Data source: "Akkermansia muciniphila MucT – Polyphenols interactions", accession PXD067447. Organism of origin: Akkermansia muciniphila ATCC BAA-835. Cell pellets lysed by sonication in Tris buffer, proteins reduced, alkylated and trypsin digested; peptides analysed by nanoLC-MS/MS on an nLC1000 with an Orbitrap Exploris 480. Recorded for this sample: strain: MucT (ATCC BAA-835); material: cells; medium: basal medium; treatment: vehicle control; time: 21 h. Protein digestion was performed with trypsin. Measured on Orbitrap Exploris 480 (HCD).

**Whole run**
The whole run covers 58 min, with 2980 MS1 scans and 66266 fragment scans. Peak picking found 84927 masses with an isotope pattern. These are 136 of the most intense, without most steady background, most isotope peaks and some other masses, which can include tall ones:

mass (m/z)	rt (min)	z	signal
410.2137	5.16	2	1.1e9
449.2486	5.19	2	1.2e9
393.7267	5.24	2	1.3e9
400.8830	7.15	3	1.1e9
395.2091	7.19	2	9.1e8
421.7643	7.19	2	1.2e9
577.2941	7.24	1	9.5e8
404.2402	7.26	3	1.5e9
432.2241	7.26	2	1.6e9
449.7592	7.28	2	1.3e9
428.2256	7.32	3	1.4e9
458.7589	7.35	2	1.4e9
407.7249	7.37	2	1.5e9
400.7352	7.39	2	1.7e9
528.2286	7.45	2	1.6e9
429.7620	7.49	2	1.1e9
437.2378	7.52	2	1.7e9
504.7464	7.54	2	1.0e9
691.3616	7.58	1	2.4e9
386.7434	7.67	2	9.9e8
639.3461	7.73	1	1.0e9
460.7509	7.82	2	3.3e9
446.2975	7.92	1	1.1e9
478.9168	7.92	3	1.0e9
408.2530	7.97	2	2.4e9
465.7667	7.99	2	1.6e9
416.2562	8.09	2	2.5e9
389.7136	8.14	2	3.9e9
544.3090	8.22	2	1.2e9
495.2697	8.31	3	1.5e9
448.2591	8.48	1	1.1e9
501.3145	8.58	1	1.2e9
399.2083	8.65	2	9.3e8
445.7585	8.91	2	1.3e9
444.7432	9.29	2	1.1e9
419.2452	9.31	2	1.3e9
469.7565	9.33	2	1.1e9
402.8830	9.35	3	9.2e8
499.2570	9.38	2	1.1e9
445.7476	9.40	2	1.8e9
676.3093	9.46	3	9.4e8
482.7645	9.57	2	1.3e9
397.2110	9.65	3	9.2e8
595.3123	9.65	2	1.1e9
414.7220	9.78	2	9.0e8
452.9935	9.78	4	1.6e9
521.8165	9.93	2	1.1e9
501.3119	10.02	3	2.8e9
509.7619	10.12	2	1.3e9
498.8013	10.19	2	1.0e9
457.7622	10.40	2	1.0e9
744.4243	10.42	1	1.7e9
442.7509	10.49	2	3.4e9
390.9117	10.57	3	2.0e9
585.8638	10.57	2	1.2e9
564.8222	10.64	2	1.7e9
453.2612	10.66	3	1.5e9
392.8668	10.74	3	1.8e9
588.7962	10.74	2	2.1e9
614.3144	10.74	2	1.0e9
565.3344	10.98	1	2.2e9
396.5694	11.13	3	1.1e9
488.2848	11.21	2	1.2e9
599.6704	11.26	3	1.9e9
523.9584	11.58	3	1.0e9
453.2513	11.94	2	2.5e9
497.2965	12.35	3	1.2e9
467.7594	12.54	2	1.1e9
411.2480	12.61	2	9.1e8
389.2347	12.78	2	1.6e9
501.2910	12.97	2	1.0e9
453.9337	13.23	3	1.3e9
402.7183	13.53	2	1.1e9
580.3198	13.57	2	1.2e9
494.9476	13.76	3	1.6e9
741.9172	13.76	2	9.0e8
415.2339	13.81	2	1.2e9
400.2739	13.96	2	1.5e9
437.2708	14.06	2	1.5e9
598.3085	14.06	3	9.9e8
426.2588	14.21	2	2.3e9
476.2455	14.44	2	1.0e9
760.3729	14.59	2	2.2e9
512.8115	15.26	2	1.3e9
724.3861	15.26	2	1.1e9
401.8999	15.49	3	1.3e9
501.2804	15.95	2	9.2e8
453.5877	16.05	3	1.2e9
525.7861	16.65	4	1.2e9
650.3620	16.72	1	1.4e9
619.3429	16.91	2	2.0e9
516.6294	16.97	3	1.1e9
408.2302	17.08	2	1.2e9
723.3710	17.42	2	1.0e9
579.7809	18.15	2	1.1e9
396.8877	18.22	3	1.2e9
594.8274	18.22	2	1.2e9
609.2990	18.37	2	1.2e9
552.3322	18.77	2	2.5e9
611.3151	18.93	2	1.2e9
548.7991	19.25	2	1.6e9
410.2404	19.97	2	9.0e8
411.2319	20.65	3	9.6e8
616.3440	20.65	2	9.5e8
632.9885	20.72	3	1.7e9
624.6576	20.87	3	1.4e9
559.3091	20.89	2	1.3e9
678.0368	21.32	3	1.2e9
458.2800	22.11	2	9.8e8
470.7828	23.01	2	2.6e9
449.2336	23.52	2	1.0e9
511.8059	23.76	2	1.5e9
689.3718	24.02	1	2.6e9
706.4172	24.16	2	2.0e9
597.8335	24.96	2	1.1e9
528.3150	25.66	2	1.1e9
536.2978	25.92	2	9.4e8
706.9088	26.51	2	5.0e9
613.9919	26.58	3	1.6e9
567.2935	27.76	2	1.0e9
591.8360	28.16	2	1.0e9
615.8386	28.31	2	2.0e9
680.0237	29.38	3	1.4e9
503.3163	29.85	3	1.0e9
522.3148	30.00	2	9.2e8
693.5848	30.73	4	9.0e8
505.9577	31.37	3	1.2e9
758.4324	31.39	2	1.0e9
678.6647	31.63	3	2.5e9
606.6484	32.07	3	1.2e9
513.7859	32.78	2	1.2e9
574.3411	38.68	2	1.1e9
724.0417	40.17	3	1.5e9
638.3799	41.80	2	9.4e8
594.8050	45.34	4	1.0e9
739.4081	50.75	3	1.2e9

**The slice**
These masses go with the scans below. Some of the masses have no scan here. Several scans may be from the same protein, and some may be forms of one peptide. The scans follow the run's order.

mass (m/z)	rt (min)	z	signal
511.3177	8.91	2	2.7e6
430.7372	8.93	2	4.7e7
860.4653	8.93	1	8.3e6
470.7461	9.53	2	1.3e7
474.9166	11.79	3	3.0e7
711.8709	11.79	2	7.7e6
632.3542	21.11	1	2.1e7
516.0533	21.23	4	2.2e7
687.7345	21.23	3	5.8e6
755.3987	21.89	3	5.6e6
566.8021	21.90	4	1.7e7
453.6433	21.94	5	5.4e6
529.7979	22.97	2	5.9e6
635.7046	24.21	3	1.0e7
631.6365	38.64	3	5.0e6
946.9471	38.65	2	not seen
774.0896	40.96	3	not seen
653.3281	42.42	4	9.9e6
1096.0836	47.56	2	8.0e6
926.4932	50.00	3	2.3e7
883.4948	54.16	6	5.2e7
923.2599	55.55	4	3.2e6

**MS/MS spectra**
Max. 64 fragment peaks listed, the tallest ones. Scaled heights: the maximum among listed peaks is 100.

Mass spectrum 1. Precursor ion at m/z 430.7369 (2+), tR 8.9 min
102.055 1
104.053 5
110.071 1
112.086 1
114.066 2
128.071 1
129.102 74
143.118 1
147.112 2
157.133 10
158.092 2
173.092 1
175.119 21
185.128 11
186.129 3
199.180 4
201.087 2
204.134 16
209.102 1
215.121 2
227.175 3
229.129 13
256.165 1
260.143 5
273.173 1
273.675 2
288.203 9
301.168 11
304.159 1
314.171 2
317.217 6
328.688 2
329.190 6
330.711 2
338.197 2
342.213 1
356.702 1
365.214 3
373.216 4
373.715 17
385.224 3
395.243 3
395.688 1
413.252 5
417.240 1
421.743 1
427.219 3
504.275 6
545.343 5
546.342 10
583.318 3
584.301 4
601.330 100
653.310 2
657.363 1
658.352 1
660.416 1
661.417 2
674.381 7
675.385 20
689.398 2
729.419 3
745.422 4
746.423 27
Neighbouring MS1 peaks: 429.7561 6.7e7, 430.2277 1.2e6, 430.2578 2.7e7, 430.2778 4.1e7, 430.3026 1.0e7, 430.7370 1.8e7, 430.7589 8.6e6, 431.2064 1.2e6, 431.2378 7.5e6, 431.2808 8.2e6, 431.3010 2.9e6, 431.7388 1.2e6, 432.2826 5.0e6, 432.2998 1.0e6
Assigned peaks: [(175.119, "y1 +R"), (288.203, "y2 +I"), (417.240, "y3 +E"), (504.275, "y4 +S"), (601.330, "y5 +P"), (301.168, "y5 2+"), (729.419, "y6 +K"), (365.214, "y6 2+"), (260.143, "b2 +MK"), (158.092, "y1-NH3"), (583.318, "y5-H2O"), (584.301, "y5-NH3"), (356.702, "y6-NH3 2+"), (427.219, "int. PSEI"), (102.055, "immonium E"), (104.053, "immonium M"), (112.086, "immonium R-NH3")]
Matches:
1. MKPSEIR	0.99
Source protein: Ribosomal RNA small subunit methyltransferase A (rsmA, B2UR67)

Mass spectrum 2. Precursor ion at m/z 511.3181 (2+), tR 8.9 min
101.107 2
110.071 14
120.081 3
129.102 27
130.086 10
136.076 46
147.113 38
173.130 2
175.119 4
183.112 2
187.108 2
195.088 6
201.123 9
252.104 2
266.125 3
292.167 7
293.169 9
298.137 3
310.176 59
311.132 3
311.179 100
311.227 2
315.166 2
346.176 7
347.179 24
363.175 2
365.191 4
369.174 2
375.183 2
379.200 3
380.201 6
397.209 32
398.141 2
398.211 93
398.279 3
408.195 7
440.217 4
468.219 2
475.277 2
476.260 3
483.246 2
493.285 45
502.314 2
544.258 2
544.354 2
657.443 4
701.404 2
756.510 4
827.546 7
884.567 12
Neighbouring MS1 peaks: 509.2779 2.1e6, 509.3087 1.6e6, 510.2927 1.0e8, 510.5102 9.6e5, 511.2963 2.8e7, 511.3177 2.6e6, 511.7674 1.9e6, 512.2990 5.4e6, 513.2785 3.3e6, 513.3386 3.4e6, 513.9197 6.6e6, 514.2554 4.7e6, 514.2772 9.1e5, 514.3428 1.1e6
Assigned peaks: [(175.119, "y1 +R"), (544.354, "y4 +LQK"), (657.443, "y5 +L"), (756.510, "y6 +V"), (827.546, "y7 +A"), (884.567, "y8 +G"), (195.088, "b2 +HG"), (266.125, "b3 +A"), (365.191, "b4 +V"), (347.179, "b4-H2O"), (701.404, "b7-H2O"), (502.314, "precursor-H2O 2+"), (101.107, "immonium K"), (110.071, "immonium H")]
Matches:
1. HGAVLLQKR	0.90
Source protein: Ribosomal RNA small subunit methyltransferase A (rsmA, B2UR67)

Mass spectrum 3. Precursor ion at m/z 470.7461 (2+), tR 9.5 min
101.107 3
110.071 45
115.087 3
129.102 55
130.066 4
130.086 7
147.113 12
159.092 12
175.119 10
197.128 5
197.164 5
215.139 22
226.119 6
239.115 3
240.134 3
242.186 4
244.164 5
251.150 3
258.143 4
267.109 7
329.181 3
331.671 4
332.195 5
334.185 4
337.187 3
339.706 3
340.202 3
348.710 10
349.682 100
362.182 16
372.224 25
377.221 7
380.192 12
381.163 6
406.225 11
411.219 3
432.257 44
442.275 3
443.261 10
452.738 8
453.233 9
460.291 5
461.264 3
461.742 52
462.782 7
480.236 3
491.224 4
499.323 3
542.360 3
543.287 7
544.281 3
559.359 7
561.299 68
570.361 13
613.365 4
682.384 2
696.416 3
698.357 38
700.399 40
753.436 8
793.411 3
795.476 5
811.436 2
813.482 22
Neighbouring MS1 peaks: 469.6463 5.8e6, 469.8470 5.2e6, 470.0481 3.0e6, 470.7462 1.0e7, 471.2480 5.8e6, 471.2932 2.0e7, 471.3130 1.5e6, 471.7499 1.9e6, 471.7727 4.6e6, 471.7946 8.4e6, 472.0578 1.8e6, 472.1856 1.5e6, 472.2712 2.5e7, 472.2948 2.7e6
Assigned peaks: [(175.119, "y1 +R"), (432.257, "y4 +GSL"), (561.299, "y5 +E"), (698.357, "y6 +H"), (349.682, "y6 2+"), (811.436, "y7 +I"), (406.225, "y7 2+"), (380.192, "b3 +EIH"), (543.287, "y5-H2O"), (362.182, "b3-H2O"), (491.224, "b4-H2O"), (215.139, "a2"), (461.742, "precursor-H2O 2+"), (239.115, "int. HE-CO"), (240.134, "int. GSL-H2O"), (251.150, "int. IH"), (258.143, "int. GSL"), (267.109, "int. HE"), (110.071, "immonium H")]
Matches:
1. EIHEGSLR	0.99
Source protein: Ribosomal RNA small subunit methyltransferase A (rsmA, B2UR67)
Looks chimeric with: KLSGIAPQK (2+), giving y1 147.113, b2 242.186, y3 372.224, y4 443.261, b5 499.323, b6 570.361, y6 613.365, y7 700.399, b8 795.476, y8 813.482

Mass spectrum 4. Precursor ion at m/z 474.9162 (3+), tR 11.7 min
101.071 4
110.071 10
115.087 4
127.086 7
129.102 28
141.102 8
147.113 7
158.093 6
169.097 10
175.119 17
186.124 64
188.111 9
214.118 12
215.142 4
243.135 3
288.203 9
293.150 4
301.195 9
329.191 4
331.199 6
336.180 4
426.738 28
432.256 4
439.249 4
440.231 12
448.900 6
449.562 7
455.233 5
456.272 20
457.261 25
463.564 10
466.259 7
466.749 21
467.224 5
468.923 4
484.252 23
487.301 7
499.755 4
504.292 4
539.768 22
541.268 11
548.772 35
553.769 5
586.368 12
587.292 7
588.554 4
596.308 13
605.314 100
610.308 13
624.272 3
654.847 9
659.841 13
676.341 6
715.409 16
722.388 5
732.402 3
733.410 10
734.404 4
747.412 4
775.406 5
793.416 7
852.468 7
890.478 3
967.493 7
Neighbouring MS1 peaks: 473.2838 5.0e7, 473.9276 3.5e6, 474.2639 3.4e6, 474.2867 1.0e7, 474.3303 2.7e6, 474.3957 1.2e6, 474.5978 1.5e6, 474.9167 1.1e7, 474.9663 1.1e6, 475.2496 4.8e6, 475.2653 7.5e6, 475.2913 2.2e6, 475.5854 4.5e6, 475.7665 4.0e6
Assigned peaks: [(147.113, "y1 +K"), (331.199, "y3 +PS"), (487.301, "y4 +R"), (586.368, "y5 +V"), (715.409, "y6 +E"), (852.468, "y7 +H"), (426.738, "y7 2+"), (967.493, "y8 +D"), (484.252, "y8 2+"), (548.772, "y9 2+ +E"), (605.314, "y10 2+ +L"), (654.847, "y11 2+ +V"), (214.118, "b2 +NV"), (129.102, "y1-H2O"), (539.768, "y9-H2O 2+"), (596.308, "y10-H2O 2+"), (186.124, "a2"), (243.135, "int. LE"), (110.071, "immonium H")]
Matches:
1. NVLEDHEVRPSK	0.99
Source protein: Ribosomal RNA small subunit methyltransferase A (rsmA, B2UR67)

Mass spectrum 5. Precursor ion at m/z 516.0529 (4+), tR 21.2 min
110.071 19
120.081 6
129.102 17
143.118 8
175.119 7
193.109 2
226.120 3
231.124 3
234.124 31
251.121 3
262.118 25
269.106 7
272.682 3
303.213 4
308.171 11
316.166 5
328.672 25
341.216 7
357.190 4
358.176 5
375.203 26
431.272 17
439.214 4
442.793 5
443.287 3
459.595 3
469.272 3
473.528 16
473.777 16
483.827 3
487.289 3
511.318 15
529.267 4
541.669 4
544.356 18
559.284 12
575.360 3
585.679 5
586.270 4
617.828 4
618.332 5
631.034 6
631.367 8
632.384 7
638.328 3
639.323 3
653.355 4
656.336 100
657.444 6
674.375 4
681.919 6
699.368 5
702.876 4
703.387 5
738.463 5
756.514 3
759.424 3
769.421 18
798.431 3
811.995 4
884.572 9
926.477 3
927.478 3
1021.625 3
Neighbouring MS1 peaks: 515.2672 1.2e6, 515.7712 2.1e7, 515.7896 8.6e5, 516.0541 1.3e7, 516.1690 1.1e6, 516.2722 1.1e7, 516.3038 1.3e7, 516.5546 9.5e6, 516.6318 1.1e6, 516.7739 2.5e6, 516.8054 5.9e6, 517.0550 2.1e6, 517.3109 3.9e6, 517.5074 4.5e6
Against scan 2, the neutral mass is about 1039.56 Da heavier. Shared peaks include scan 2's y1, y4, y5, y6 and y8.
Assigned peaks: [(175.119, "y1 +R"), (303.213, "y2 +K"), (431.272, "y3 +Q"), (544.356, "y4 +L"), (272.682, "y4 2+"), (657.444, "y5 +L"), (756.514, "y6 +V"), (884.572, "y8 +GA"), (442.793, "y8 2+"), (1021.625, "y9 +H"), (511.318, "y9 2+"), (341.216, "y9 3+"), (575.360, "y10 2+ +K"), (632.384, "y11 2+ +N"), (681.919, "y12 2+ +V"), (738.463, "y13 2+ +L"), (811.995, "y14 2+ +F"), (541.669, "y14 3+"), (631.034, "y16 3+ +HM"), (473.528, "y16 4+"), (308.171, "b3 +AVH"), (439.214, "b4 +M"), (586.270, "b5 +F"), (699.368, "b6 +L"), (798.431, "b7 +V"), (617.828, "b11 2+"), (653.355, "b12 2+ +A"), (702.876, "b13 2+ +V"), (759.424, "b14 2+ +L"), (143.118, "a2"), (110.071, "immonium H"), (120.081, "immonium F"), (473.777, "y16 4+ 13C"), (618.332, "b11 2+ 13C"), (631.367, "y16 3+ 13C")]
Matches:
1. AVHMFLVNKHGAVLLQKR	0.99
Source protein: Ribosomal RNA small subunit methyltransferase A (rsmA, B2UR67)
Looks chimeric with: NFLPPESAR (2+), giving b2 262.118, b3 375.203, y5 559.284, y6 656.336, y7 769.421

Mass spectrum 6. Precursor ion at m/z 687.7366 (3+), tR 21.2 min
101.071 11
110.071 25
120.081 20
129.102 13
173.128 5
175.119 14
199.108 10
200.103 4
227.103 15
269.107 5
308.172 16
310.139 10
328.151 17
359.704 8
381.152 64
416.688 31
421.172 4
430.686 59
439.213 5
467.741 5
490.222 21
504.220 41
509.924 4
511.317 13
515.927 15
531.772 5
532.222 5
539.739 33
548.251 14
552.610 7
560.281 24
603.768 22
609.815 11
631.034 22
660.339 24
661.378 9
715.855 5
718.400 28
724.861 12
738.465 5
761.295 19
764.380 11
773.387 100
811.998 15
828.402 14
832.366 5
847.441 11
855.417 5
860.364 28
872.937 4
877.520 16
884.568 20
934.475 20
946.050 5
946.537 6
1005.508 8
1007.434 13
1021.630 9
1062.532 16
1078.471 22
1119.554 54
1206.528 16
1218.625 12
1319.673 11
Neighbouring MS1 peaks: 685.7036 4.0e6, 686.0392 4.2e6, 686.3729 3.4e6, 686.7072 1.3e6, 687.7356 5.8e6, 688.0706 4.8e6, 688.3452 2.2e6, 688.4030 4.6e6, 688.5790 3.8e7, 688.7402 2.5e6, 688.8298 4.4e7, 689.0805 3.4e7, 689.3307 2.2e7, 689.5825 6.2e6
The same neutral mass as scan 5, in a different charge state and at about the same time. Recurring here: scan 5's b4, y1, y8, y9, y9 2+, y13 2+, y14 2+ and y16 3+.
Assigned peaks: [(175.119, "y1 +R"), (884.568, "y8"), (1021.630, "y9 +H"), (511.317, "y9 2+"), (738.465, "y13 2+"), (811.998, "y14 2+ +F"), (877.520, "y15 2+ +M"), (946.050, "y16 2+ +H"), (631.034, "y16 3+"), (308.172, "b3 +AVH"), (439.213, "b4 +M"), (101.071, "immonium Q"), (110.071, "immonium H"), (120.081, "immonium F")]
Matches:
1. AVHMFLVNKHGAVLLQKR	0.90
Source protein: Ribosomal RNA small subunit methyltransferase A (rsmA, B2UR67)
Looks chimeric with: HEQHGGDVFAQPETVGGASEGPFNKR (4+), giving y5 661.378, y6 718.400, b7 761.295, y7 847.441, b8 860.364, y8 934.475, y9 1005.508, b9 1007.434, y10 1062.532, b10 1078.471, y11 1119.554, b11 1206.528, y12 1218.625, y13 1319.673

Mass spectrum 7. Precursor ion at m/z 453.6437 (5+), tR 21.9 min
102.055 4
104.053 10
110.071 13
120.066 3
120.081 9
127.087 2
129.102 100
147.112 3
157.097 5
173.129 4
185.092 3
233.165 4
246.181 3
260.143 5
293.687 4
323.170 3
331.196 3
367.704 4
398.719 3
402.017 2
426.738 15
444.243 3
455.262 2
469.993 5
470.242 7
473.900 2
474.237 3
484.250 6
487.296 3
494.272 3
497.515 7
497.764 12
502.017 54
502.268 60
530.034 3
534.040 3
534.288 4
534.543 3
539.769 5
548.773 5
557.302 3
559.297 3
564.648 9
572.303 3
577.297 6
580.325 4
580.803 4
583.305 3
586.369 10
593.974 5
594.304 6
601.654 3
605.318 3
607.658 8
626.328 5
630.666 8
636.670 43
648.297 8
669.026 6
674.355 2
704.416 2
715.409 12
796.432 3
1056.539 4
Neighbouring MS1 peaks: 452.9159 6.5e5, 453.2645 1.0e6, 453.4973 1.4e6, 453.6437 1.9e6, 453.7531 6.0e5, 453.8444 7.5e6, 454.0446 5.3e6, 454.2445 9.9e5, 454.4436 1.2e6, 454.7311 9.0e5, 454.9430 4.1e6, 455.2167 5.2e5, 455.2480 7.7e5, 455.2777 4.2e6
Relative to scan 4, the neutral mass is about 841.46 Da heavier. The peaks in common include scan 4's y3, y4, y5, y6, y7 2+, y8 2+, y9 2+ and y10 2+.
Assigned peaks: [(147.112, "y1 +K"), (331.196, "y3 +PS"), (487.296, "y4 +R"), (586.369, "y5 +V"), (293.687, "y5 2+"), (715.409, "y6 +E"), (426.738, "y7 2+ +H"), (484.250, "y8 2+ +D"), (323.170, "y8 3+"), (548.773, "y9 2+ +E"), (605.318, "y10 2+ +L"), (564.648, "y14 3+"), (607.658, "y15 3+ +E"), (636.670, "y16 3+ +S"), (669.026, "y17 3+ +P"), (260.143, "b2 +MK"), (129.102, "y1-H2O"), (157.097, "y3-H2O 2+"), (539.769, "y9-H2O 2+"), (470.242, "b8-NH3 2+"), (102.055, "immonium E"), (104.053, "immonium M"), (110.071, "immonium H")]
Matches:
1. MKPSEIRNVLEDHEVRPSK	0.99
Source protein: Ribosomal RNA small subunit methyltransferase A (rsmA, B2UR67)

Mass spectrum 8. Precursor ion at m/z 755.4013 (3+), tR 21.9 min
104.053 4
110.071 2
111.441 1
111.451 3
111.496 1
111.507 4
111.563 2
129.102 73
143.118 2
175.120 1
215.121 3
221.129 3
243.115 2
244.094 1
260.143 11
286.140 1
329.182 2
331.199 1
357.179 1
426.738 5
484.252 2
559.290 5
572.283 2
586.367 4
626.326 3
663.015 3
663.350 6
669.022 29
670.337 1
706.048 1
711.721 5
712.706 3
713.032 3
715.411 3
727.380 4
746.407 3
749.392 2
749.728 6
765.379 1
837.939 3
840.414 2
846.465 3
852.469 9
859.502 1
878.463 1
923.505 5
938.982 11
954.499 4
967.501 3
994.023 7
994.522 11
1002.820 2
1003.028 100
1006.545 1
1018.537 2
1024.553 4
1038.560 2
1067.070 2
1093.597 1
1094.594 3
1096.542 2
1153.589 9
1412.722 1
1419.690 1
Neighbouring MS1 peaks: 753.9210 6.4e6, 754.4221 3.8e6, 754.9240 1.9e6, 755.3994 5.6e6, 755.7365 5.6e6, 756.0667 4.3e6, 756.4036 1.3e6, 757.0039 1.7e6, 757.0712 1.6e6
Same neutral mass as scan 7, in a different charge state and at about the same time. Shared peaks include that scan's b2, y3, y5, y6, y7 2+, y8 2+ and y17 3+.
Assigned peaks: [(331.199, "y3 +PSK"), (586.367, "y5 +VR"), (715.411, "y6 +E"), (852.469, "y7 +H"), (426.738, "y7 2+"), (967.501, "y8 +D"), (484.252, "y8 2+"), (1096.542, "y9 +E"), (846.465, "y14 2+"), (954.499, "y16 2+ +SE"), (1003.028, "y17 2+ +P"), (669.022, "y17 3+"), (1067.070, "y18 2+ +K"), (711.721, "y18 3+"), (260.143, "b2 +MK"), (1412.722, "b12"), (129.102, "y1-H2O"), (994.023, "y17-H2O 2+"), (994.522, "y17-NH3 2+"), (243.115, "b2-NH3"), (749.392, "precursor-H2O 3+"), (749.728, "precursor-NH3 3+"), (104.053, "immonium M"), (110.071, "immonium H")]
Matches:
1. MKPSEIRNVLEDHEVRPSK	0.99
Source protein: Ribosomal RNA small subunit methyltransferase A (rsmA, B2UR67)

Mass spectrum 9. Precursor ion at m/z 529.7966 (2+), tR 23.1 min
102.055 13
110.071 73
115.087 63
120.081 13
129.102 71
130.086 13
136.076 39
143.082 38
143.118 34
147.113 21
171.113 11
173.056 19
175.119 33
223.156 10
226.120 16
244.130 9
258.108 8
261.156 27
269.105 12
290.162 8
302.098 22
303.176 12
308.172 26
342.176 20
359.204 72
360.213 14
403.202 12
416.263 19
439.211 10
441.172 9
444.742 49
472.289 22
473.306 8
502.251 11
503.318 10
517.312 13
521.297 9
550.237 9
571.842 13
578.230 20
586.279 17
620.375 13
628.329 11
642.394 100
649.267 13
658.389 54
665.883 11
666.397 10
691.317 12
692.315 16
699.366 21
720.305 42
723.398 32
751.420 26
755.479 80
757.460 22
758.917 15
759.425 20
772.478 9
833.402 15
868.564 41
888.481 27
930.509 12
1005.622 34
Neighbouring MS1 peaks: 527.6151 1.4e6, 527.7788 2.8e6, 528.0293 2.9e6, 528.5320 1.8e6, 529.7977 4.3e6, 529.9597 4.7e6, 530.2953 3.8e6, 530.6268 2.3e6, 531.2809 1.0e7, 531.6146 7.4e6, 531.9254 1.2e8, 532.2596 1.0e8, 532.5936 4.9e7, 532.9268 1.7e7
Relative to scan 5, the neutral mass is about 1002.60 Da lighter. Shared peaks include that scan's b3, b4, b5 and b6.
Assigned peaks: [(147.113, "y1 +K"), (261.156, "y2 +N"), (473.306, "y4 +LV"), (620.375, "y5 +F"), (751.420, "y6 +M"), (888.481, "y7 +H"), (444.742, "y7 2+"), (171.113, "b2 +AV"), (308.172, "b3 +H"), (439.211, "b4 +M"), (586.279, "b5 +F"), (699.366, "b6 +L"), (129.102, "y1-H2O"), (130.086, "y1-NH3"), (244.130, "y2-NH3"), (290.162, "b3-H2O"), (143.118, "a2"), (110.071, "immonium H"), (120.081, "immonium F")]
Matches:
1. AVHMFLVNK	0.99
Source protein: Ribosomal RNA small subunit methyltransferase A (rsmA, B2UR67)
Looks chimeric with: AADTSHHIIGLIPSR (3+), giving b2 143.082, y1 175.119, b3 258.108, y3 359.204, y4 472.289, y6 642.394, b7 720.305, y7 755.479, y8 868.564, y9 1005.622

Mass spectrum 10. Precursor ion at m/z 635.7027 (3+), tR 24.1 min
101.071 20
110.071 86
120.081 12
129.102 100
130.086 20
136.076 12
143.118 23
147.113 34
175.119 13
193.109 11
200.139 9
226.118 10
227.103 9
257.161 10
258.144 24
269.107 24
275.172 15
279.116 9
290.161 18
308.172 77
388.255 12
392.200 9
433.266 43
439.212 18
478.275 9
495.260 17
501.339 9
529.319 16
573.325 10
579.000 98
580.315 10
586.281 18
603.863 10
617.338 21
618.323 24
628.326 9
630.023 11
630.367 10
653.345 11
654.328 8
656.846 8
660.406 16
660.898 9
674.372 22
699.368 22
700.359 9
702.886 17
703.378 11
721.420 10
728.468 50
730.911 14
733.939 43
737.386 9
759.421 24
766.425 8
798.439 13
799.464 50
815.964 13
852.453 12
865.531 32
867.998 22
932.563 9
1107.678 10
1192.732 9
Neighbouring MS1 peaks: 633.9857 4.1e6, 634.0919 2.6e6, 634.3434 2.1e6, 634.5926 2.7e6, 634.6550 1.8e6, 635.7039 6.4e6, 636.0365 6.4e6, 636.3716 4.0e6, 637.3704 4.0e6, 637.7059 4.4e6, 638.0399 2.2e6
Relative to scan 5, the neutral mass is about 156.10 Da lighter. The peaks in common include scan 5's b3, b4, b5, b6, b7, b12 2+, b13 2+ and b14 2+. Shifted by that mass: scan 5's y2 to 147.113 (y1 here), y3 to 275.172 (y2 here), y4 to 388.255 (y3 here), y5 to 501.339 (y4 here), y8 to 728.468 (y7 here).
Assigned peaks: [(147.113, "y1 +K"), (275.172, "y2 +Q"), (388.255, "y3 +L"), (501.339, "y4 +L"), (728.468, "y7 +GAV"), (865.531, "y8 +H"), (433.266, "y8 2+"), (1107.678, "y10 +NK"), (603.863, "y11 2+ +V"), (660.406, "y12 2+ +L"), (733.939, "y13 2+ +F"), (799.464, "y14 2+ +M"), (867.998, "y15 2+ +H"), (579.000, "y15 3+"), (308.172, "b3 +AVH"), (439.212, "b4 +M"), (586.281, "b5 +F"), (699.368, "b6 +L"), (798.439, "b7 +V"), (653.345, "b12 2+"), (702.886, "b13 2+ +V"), (759.421, "b14 2+ +L"), (815.964, "b15 2+ +L"), (129.102, "y1-H2O"), (130.086, "y1-NH3"), (257.161, "y2-H2O"), (258.144, "y2-NH3"), (290.161, "b3-H2O"), (580.315, "b10-H2O 2+"), (143.118, "a2"), (630.023, "precursor-NH3 3+"), (269.107, "int. HM"), (279.116, "int. MF"), (392.200, "int. MFL"), (101.071, "immonium Q"), (110.071, "immonium H"), (120.081, "immonium F")]
Matches:
1. AVHMFLVNKHGAVLLQK	0.99
Source protein: Ribosomal RNA small subunit methyltransferase A (rsmA, B2UR67)

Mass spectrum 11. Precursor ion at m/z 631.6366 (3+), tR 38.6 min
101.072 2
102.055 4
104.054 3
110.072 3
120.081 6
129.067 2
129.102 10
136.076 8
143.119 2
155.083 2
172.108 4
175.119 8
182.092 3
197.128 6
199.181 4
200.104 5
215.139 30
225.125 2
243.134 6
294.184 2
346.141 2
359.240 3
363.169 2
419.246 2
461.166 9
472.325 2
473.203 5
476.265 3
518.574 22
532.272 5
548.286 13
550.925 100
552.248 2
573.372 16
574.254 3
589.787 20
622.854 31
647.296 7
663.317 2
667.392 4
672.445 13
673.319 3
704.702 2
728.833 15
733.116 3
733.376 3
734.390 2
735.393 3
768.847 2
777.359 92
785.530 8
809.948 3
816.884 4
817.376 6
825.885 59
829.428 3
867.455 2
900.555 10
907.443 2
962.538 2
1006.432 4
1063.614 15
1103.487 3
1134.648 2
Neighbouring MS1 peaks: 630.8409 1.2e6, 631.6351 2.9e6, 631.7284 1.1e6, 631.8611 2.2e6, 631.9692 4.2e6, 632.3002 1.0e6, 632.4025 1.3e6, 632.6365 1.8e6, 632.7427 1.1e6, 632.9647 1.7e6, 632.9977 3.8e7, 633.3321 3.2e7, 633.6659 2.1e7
Assigned peaks: [(175.119, "y1 +R"), (419.246, "y3 +LM"), (548.286, "y4 +E"), (663.317, "y5 +D"), (907.443, "y7 +LM"), (532.272, "y8 2+ +R"), (589.787, "y9 2+ +D"), (647.296, "y10 2+ +D"), (728.833, "y11 2+ +Y"), (777.359, "y12 2+ +P"), (518.574, "y12 3+"), (825.885, "y13 2+ +P"), (550.925, "y13 3+"), (243.134, "b2 +EL"), (768.847, "y12-NH3 2+"), (816.884, "y13-H2O 2+"), (817.376, "y13-NH3 2+"), (225.125, "b2-H2O"), (102.055, "a1"), (215.139, "a2"), (473.203, "int. PPYD"), (104.054, "immonium M"), (136.076, "immonium Y")]
Matches:
1. ELPPYDDRLMDELMR	0.99
Source protein: Ribosomal RNA small subunit methyltransferase A (rsmA, B2UR67)

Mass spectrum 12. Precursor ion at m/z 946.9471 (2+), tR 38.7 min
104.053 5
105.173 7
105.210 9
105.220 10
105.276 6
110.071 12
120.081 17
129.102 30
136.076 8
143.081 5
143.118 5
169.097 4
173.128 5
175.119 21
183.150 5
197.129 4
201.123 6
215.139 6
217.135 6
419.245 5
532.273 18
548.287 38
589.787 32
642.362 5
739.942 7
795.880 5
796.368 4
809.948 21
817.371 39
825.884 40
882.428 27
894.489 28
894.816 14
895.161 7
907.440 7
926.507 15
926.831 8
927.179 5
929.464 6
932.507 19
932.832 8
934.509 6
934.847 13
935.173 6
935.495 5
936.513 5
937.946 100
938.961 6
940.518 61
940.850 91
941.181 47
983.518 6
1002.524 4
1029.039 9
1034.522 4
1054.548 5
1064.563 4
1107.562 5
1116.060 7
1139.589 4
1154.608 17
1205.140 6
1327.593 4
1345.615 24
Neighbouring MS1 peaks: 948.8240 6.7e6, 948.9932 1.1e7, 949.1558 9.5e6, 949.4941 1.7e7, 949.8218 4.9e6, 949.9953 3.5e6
The same neutral mass as scan 11, in a different charge state and at about the same time. Recurring here: that scan's y1, y3, y4, y7, y8 2+, y9 2+ and y13 2+.
Assigned peaks: [(175.119, "y1 +R"), (419.245, "y3 +LM"), (548.287, "y4 +E"), (907.440, "y7 +LMD"), (532.273, "y8 2+ +R"), (589.787, "y9 2+ +D"), (825.884, "y13 2+"), (882.428, "y14 2+ +L"), (1345.615, "b11"), (817.371, "y13-NH3 2+"), (1327.593, "b11-H2O"), (215.139, "a2"), (937.946, "precursor-H2O 2+"), (104.053, "immonium M"), (136.076, "immonium Y")]
Matches:
1. ELPPYDDRLMDELMR	0.99
Source protein: Ribosomal RNA small subunit methyltransferase A (rsmA, B2UR67)

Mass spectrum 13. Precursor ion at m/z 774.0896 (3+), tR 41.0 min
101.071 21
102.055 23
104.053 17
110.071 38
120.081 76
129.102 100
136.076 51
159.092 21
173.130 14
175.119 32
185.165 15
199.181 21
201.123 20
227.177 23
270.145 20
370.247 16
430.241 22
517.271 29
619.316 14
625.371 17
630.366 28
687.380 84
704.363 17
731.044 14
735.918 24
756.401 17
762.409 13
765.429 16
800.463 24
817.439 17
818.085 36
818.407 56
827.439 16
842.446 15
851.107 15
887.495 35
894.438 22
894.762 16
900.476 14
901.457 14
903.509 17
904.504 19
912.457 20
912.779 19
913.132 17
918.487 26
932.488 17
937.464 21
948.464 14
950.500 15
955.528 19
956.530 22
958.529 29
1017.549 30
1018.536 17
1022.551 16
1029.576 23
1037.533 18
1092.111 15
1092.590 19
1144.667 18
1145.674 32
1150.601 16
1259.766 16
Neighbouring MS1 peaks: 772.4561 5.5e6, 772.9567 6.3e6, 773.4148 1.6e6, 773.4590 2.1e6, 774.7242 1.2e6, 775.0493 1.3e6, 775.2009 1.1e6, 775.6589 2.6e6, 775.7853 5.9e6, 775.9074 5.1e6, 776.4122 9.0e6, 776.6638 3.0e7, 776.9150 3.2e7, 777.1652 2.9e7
Assigned peaks: [(175.119, "y1 +R"), (430.241, "y4 +PSA"), (517.271, "y5 +S"), (630.366, "y6 +L"), (687.380, "y7 +G"), (800.463, "y8 +L"), (887.495, "y9 +S"), (958.529, "y10 +A"), (1029.576, "y11 +A"), (370.247, "b3 +KQL"), (625.371, "b6 +PAS"), (1037.533, "b21 2+"), (120.081, "b2-H2O 2+"), (101.071, "immonium Q"), (102.055, "immonium E"), (159.092, "immonium W")]
Matches:
1. KQLPASPPWEGVAASLGLSPSAR as its M+1 isotope	0.99
Source protein: Ribosomal RNA small subunit methyltransferase A (rsmA, B2UR67)

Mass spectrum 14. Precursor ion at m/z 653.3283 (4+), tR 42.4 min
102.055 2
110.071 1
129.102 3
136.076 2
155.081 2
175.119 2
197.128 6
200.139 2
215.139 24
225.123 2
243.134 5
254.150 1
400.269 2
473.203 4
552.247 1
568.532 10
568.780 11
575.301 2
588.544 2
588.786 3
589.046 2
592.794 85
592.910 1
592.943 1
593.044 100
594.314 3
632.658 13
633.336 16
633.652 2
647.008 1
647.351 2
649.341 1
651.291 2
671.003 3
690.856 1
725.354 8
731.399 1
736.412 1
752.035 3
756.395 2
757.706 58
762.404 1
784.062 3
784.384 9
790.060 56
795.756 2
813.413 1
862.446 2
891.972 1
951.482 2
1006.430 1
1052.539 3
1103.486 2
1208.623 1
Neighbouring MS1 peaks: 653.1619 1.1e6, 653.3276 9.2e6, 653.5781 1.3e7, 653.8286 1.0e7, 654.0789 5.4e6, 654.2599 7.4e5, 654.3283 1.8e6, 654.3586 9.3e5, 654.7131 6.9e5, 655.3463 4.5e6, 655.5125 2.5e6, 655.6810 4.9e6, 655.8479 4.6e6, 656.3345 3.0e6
Relative to scan 11, this peptide measures about 717.40 Da heavier. Shared peaks include scan 11's b2 and y1. Shifted by that mass, divided by the ion's charge: that scan's y12 3+ to 757.706 (y18 3+ here), y13 3+ to 790.060 (y19 3+ here).
Assigned peaks: [(175.119, "y1 +R"), (736.412, "y6"), (633.336, "y10 2+"), (690.856, "y11 2+ +D"), (594.314, "y14 3+ +RLM"), (632.658, "y15 3+ +D"), (671.003, "y16 3+ +D"), (725.354, "y17 3+ +Y"), (757.706, "y18 3+ +P"), (568.532, "y18 4+"), (790.060, "y19 3+ +P"), (592.794, "y19 4+"), (243.134, "b2 +EL"), (225.123, "b2-H2O"), (102.055, "a1"), (215.139, "a2"), (200.139, "int. KA"), (473.203, "int. PPYD"), (136.076, "immonium Y"), (568.780, "y18 4+ 13C"), (593.044, "y19 4+ 13C")]
Matches:
1. ELPPYDDRLMDELMRKAFSQR	0.99
Source protein: Ribosomal RNA small subunit methyltransferase A (rsmA, B2UR67)

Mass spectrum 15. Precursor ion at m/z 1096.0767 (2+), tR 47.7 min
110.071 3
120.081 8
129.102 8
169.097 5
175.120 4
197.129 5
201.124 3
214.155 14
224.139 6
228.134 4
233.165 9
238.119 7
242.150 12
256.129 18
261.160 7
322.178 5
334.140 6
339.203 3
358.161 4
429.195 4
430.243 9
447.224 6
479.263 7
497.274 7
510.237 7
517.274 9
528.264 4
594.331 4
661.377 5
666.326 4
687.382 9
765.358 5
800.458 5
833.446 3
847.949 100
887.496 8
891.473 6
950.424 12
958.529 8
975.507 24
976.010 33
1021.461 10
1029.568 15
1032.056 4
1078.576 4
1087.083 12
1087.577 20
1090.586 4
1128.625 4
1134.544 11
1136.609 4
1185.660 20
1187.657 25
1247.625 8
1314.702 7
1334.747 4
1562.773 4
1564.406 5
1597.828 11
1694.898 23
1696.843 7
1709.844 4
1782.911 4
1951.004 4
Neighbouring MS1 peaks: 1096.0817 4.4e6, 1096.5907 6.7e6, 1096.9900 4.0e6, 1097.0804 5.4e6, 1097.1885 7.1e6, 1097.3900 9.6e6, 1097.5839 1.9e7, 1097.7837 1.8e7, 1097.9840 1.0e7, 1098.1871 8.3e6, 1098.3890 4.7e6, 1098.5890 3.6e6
Assigned peaks: [(175.120, "y1 +R"), (430.243, "y4 +PSA"), (517.274, "y5 +S"), (687.382, "y7 +GL"), (800.458, "y8 +L"), (887.496, "y9 +S"), (958.529, "y10 +A"), (1029.568, "y11 +A"), (1128.625, "y12 +V"), (1185.660, "y13 +G"), (1314.702, "y14 +E"), (1597.828, "y16 +PW"), (1694.898, "y17 +P"), (847.949, "y17 2+"), (891.473, "y18 2+ +S"), (975.507, "y20 2+ +PA"), (1032.056, "y21 2+ +L"), (242.150, "b2 +QL"), (339.203, "b3 +P"), (497.274, "b5 +AS"), (594.331, "b6 +P"), (224.139, "b2-H2O"), (322.178, "b3-NH3"), (479.263, "b5-H2O"), (214.155, "a2"), (1087.083, "precursor-H2O 2+"), (1087.577, "precursor-NH3 2+"), (169.097, "int. PA"), (201.124, "int. SL"), (228.134, "int. GVA"), (238.119, "int. PAS-H2O"), (256.129, "int. PAS"), (510.237, "int. PPWE"), (666.326, "int. PPWEGV"), (976.010, "y20 2+ 13C")]
Matches:
1. QLPASPPWEGVAASLGLSPSAR	0.99
Source protein: Ribosomal RNA small subunit methyltransferase A (rsmA, B2UR67)

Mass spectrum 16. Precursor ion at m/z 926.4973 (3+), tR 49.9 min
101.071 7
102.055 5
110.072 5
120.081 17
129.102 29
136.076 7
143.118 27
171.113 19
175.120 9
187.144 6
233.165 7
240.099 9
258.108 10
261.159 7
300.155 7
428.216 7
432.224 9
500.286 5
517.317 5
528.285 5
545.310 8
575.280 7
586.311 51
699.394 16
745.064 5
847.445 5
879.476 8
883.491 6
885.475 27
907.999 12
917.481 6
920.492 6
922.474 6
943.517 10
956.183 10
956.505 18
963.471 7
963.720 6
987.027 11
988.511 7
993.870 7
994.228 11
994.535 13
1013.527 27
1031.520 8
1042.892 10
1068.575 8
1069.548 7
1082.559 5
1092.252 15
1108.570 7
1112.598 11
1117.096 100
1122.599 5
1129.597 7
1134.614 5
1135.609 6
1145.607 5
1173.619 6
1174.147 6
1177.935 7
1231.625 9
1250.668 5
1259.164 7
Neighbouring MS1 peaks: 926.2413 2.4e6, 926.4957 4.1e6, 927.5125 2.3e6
Assigned peaks: [(175.120, "y1 +R"), (879.476, "y16 2+"), (907.999, "y17 2+ +G"), (943.517, "y18 2+ +A"), (987.027, "y19 2+ +S"), (1068.575, "y20 2+ +Y"), (1117.096, "y21 2+ +P"), (1173.619, "y22 2+ +L"), (1259.164, "y24 2+ +GN"), (261.159, "b2 +FL"), (432.224, "b4 +GN"), (545.310, "b5 +L"), (883.491, "y8-H2O"), (1108.570, "y21-NH3 2+"), (1250.668, "y24-NH3 2+"), (528.285, "b5-NH3"), (233.165, "a2"), (517.317, "a5"), (920.492, "precursor-H2O 3+"), (300.155, "int. AVE"), (101.071, "immonium Q"), (102.055, "immonium E"), (120.081, "immonium F"), (136.076, "immonium Y")]
Matches:
1. FLGNLPYSAGGAILQNFLSRPSAVER	0.90
Source protein: Ribosomal RNA small subunit methyltransferase A (rsmA, B2UR67)

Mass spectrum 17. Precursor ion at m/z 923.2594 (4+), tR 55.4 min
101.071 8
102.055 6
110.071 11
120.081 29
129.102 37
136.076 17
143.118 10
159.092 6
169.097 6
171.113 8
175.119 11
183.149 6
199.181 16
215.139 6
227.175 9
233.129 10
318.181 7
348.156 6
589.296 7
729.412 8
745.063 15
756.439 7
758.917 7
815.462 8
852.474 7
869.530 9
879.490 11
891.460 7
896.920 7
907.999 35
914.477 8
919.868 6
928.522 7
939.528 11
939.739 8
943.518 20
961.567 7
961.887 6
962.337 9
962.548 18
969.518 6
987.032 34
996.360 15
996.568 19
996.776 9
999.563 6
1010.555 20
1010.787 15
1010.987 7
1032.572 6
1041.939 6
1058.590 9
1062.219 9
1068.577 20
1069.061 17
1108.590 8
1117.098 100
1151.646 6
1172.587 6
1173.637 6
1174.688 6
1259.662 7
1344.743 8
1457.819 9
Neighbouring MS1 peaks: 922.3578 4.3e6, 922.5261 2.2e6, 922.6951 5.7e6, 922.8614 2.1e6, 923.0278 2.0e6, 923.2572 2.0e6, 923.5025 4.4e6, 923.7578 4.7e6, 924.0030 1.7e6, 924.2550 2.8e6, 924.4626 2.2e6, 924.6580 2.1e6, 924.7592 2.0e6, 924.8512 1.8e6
Against scan 16, the neutral mass is about 912.54 Da heavier. Recurring here: that scan's y1, y16 2+, y17 2+, y18 2+, y19 2+, y20 2+, y21 2+ and y22 2+. Shifted by that mass: scan 16's b4 to 1344.743 (b13 here), b5 to 1457.819 (b14 here).
Assigned peaks: [(175.119, "y1 +R"), (758.917, "y13 2+"), (815.462, "y14 2+ +I"), (879.490, "y16 2+ +GA"), (907.999, "y17 2+ +G"), (943.518, "y18 2+ +A"), (987.032, "y19 2+ +S"), (1068.577, "y20 2+ +Y"), (1117.098, "y21 2+ +P"), (745.063, "y21 3+"), (1173.637, "y22 2+ +L"), (171.113, "b2 +GL"), (318.181, "b3 +F"), (589.296, "b6 +AEA"), (1344.743, "b13"), (1457.819, "b14 +L"), (729.412, "b14 2+"), (996.568, "y9-H2O"), (1108.590, "y21-NH3 2+"), (143.118, "a2"), (169.097, "int. AP"), (199.181, "int. IL-CO"), (227.175, "int. IL"), (348.156, "int. FAE"), (101.071, "immonium Q"), (102.055, "immonium E"), (120.081, "immonium F"), (136.076, "immonium Y")]
Matches:
1. GLFAEAPVKFLGNLPYSAGGAILQNFLSRPSAVER	0.90
Source protein: Ribosomal RNA small subunit methyltransferase A (rsmA, B2UR67)

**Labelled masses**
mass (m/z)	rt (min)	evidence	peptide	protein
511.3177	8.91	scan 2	HGAVLLQKR	rsmA
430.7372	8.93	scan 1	MKPSEIR	rsmA
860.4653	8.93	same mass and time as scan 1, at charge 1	MKPSEIR	rsmA
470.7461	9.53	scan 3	EIHEGSLR	rsmA
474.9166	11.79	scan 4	NVLEDHEVRPSK	rsmA
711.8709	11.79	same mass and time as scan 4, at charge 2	NVLEDHEVRPSK	rsmA
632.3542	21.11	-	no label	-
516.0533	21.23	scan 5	AVHMFLVNKHGAVLLQKR	rsmA
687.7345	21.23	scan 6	AVHMFLVNKHGAVLLQKR	rsmA
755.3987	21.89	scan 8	MKPSEIRNVLEDHEVRPSK	rsmA
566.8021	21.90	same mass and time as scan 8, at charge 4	MKPSEIRNVLEDHEVRPSK	rsmA
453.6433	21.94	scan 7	MKPSEIRNVLEDHEVRPSK	rsmA
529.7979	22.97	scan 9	AVHMFLVNK	rsmA
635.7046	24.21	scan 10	AVHMFLVNKHGAVLLQK	rsmA
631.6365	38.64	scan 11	ELPPYDDRLMDELMR	rsmA
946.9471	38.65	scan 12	ELPPYDDRLMDELMR	rsmA
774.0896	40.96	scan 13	KQLPASPPWEGVAASLGLSPSAR as its M+1 isotope	rsmA
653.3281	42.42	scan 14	ELPPYDDRLMDELMRKAFSQR	rsmA
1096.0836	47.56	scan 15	QLPASPPWEGVAASLGLSPSAR	rsmA
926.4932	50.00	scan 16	FLGNLPYSAGGAILQNFLSRPSAVER	rsmA
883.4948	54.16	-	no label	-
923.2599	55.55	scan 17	GLFAEAPVKFLGNLPYSAGGAILQNFLSRPSAVER	rsmA

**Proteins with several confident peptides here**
- Scans 1, 2, 3, 4, 5, 6, 7, 8, 9, 10, 11, 12, 13, 14, 15, 16 and 17: 14 peptides of Ribosomal RNA small subunit methyltransferase A (rsmA, B2UR67). These scans cover residues 1-19, 105-139, 205-225, 231-253, 302-309 and 312-329 of its 459 residues.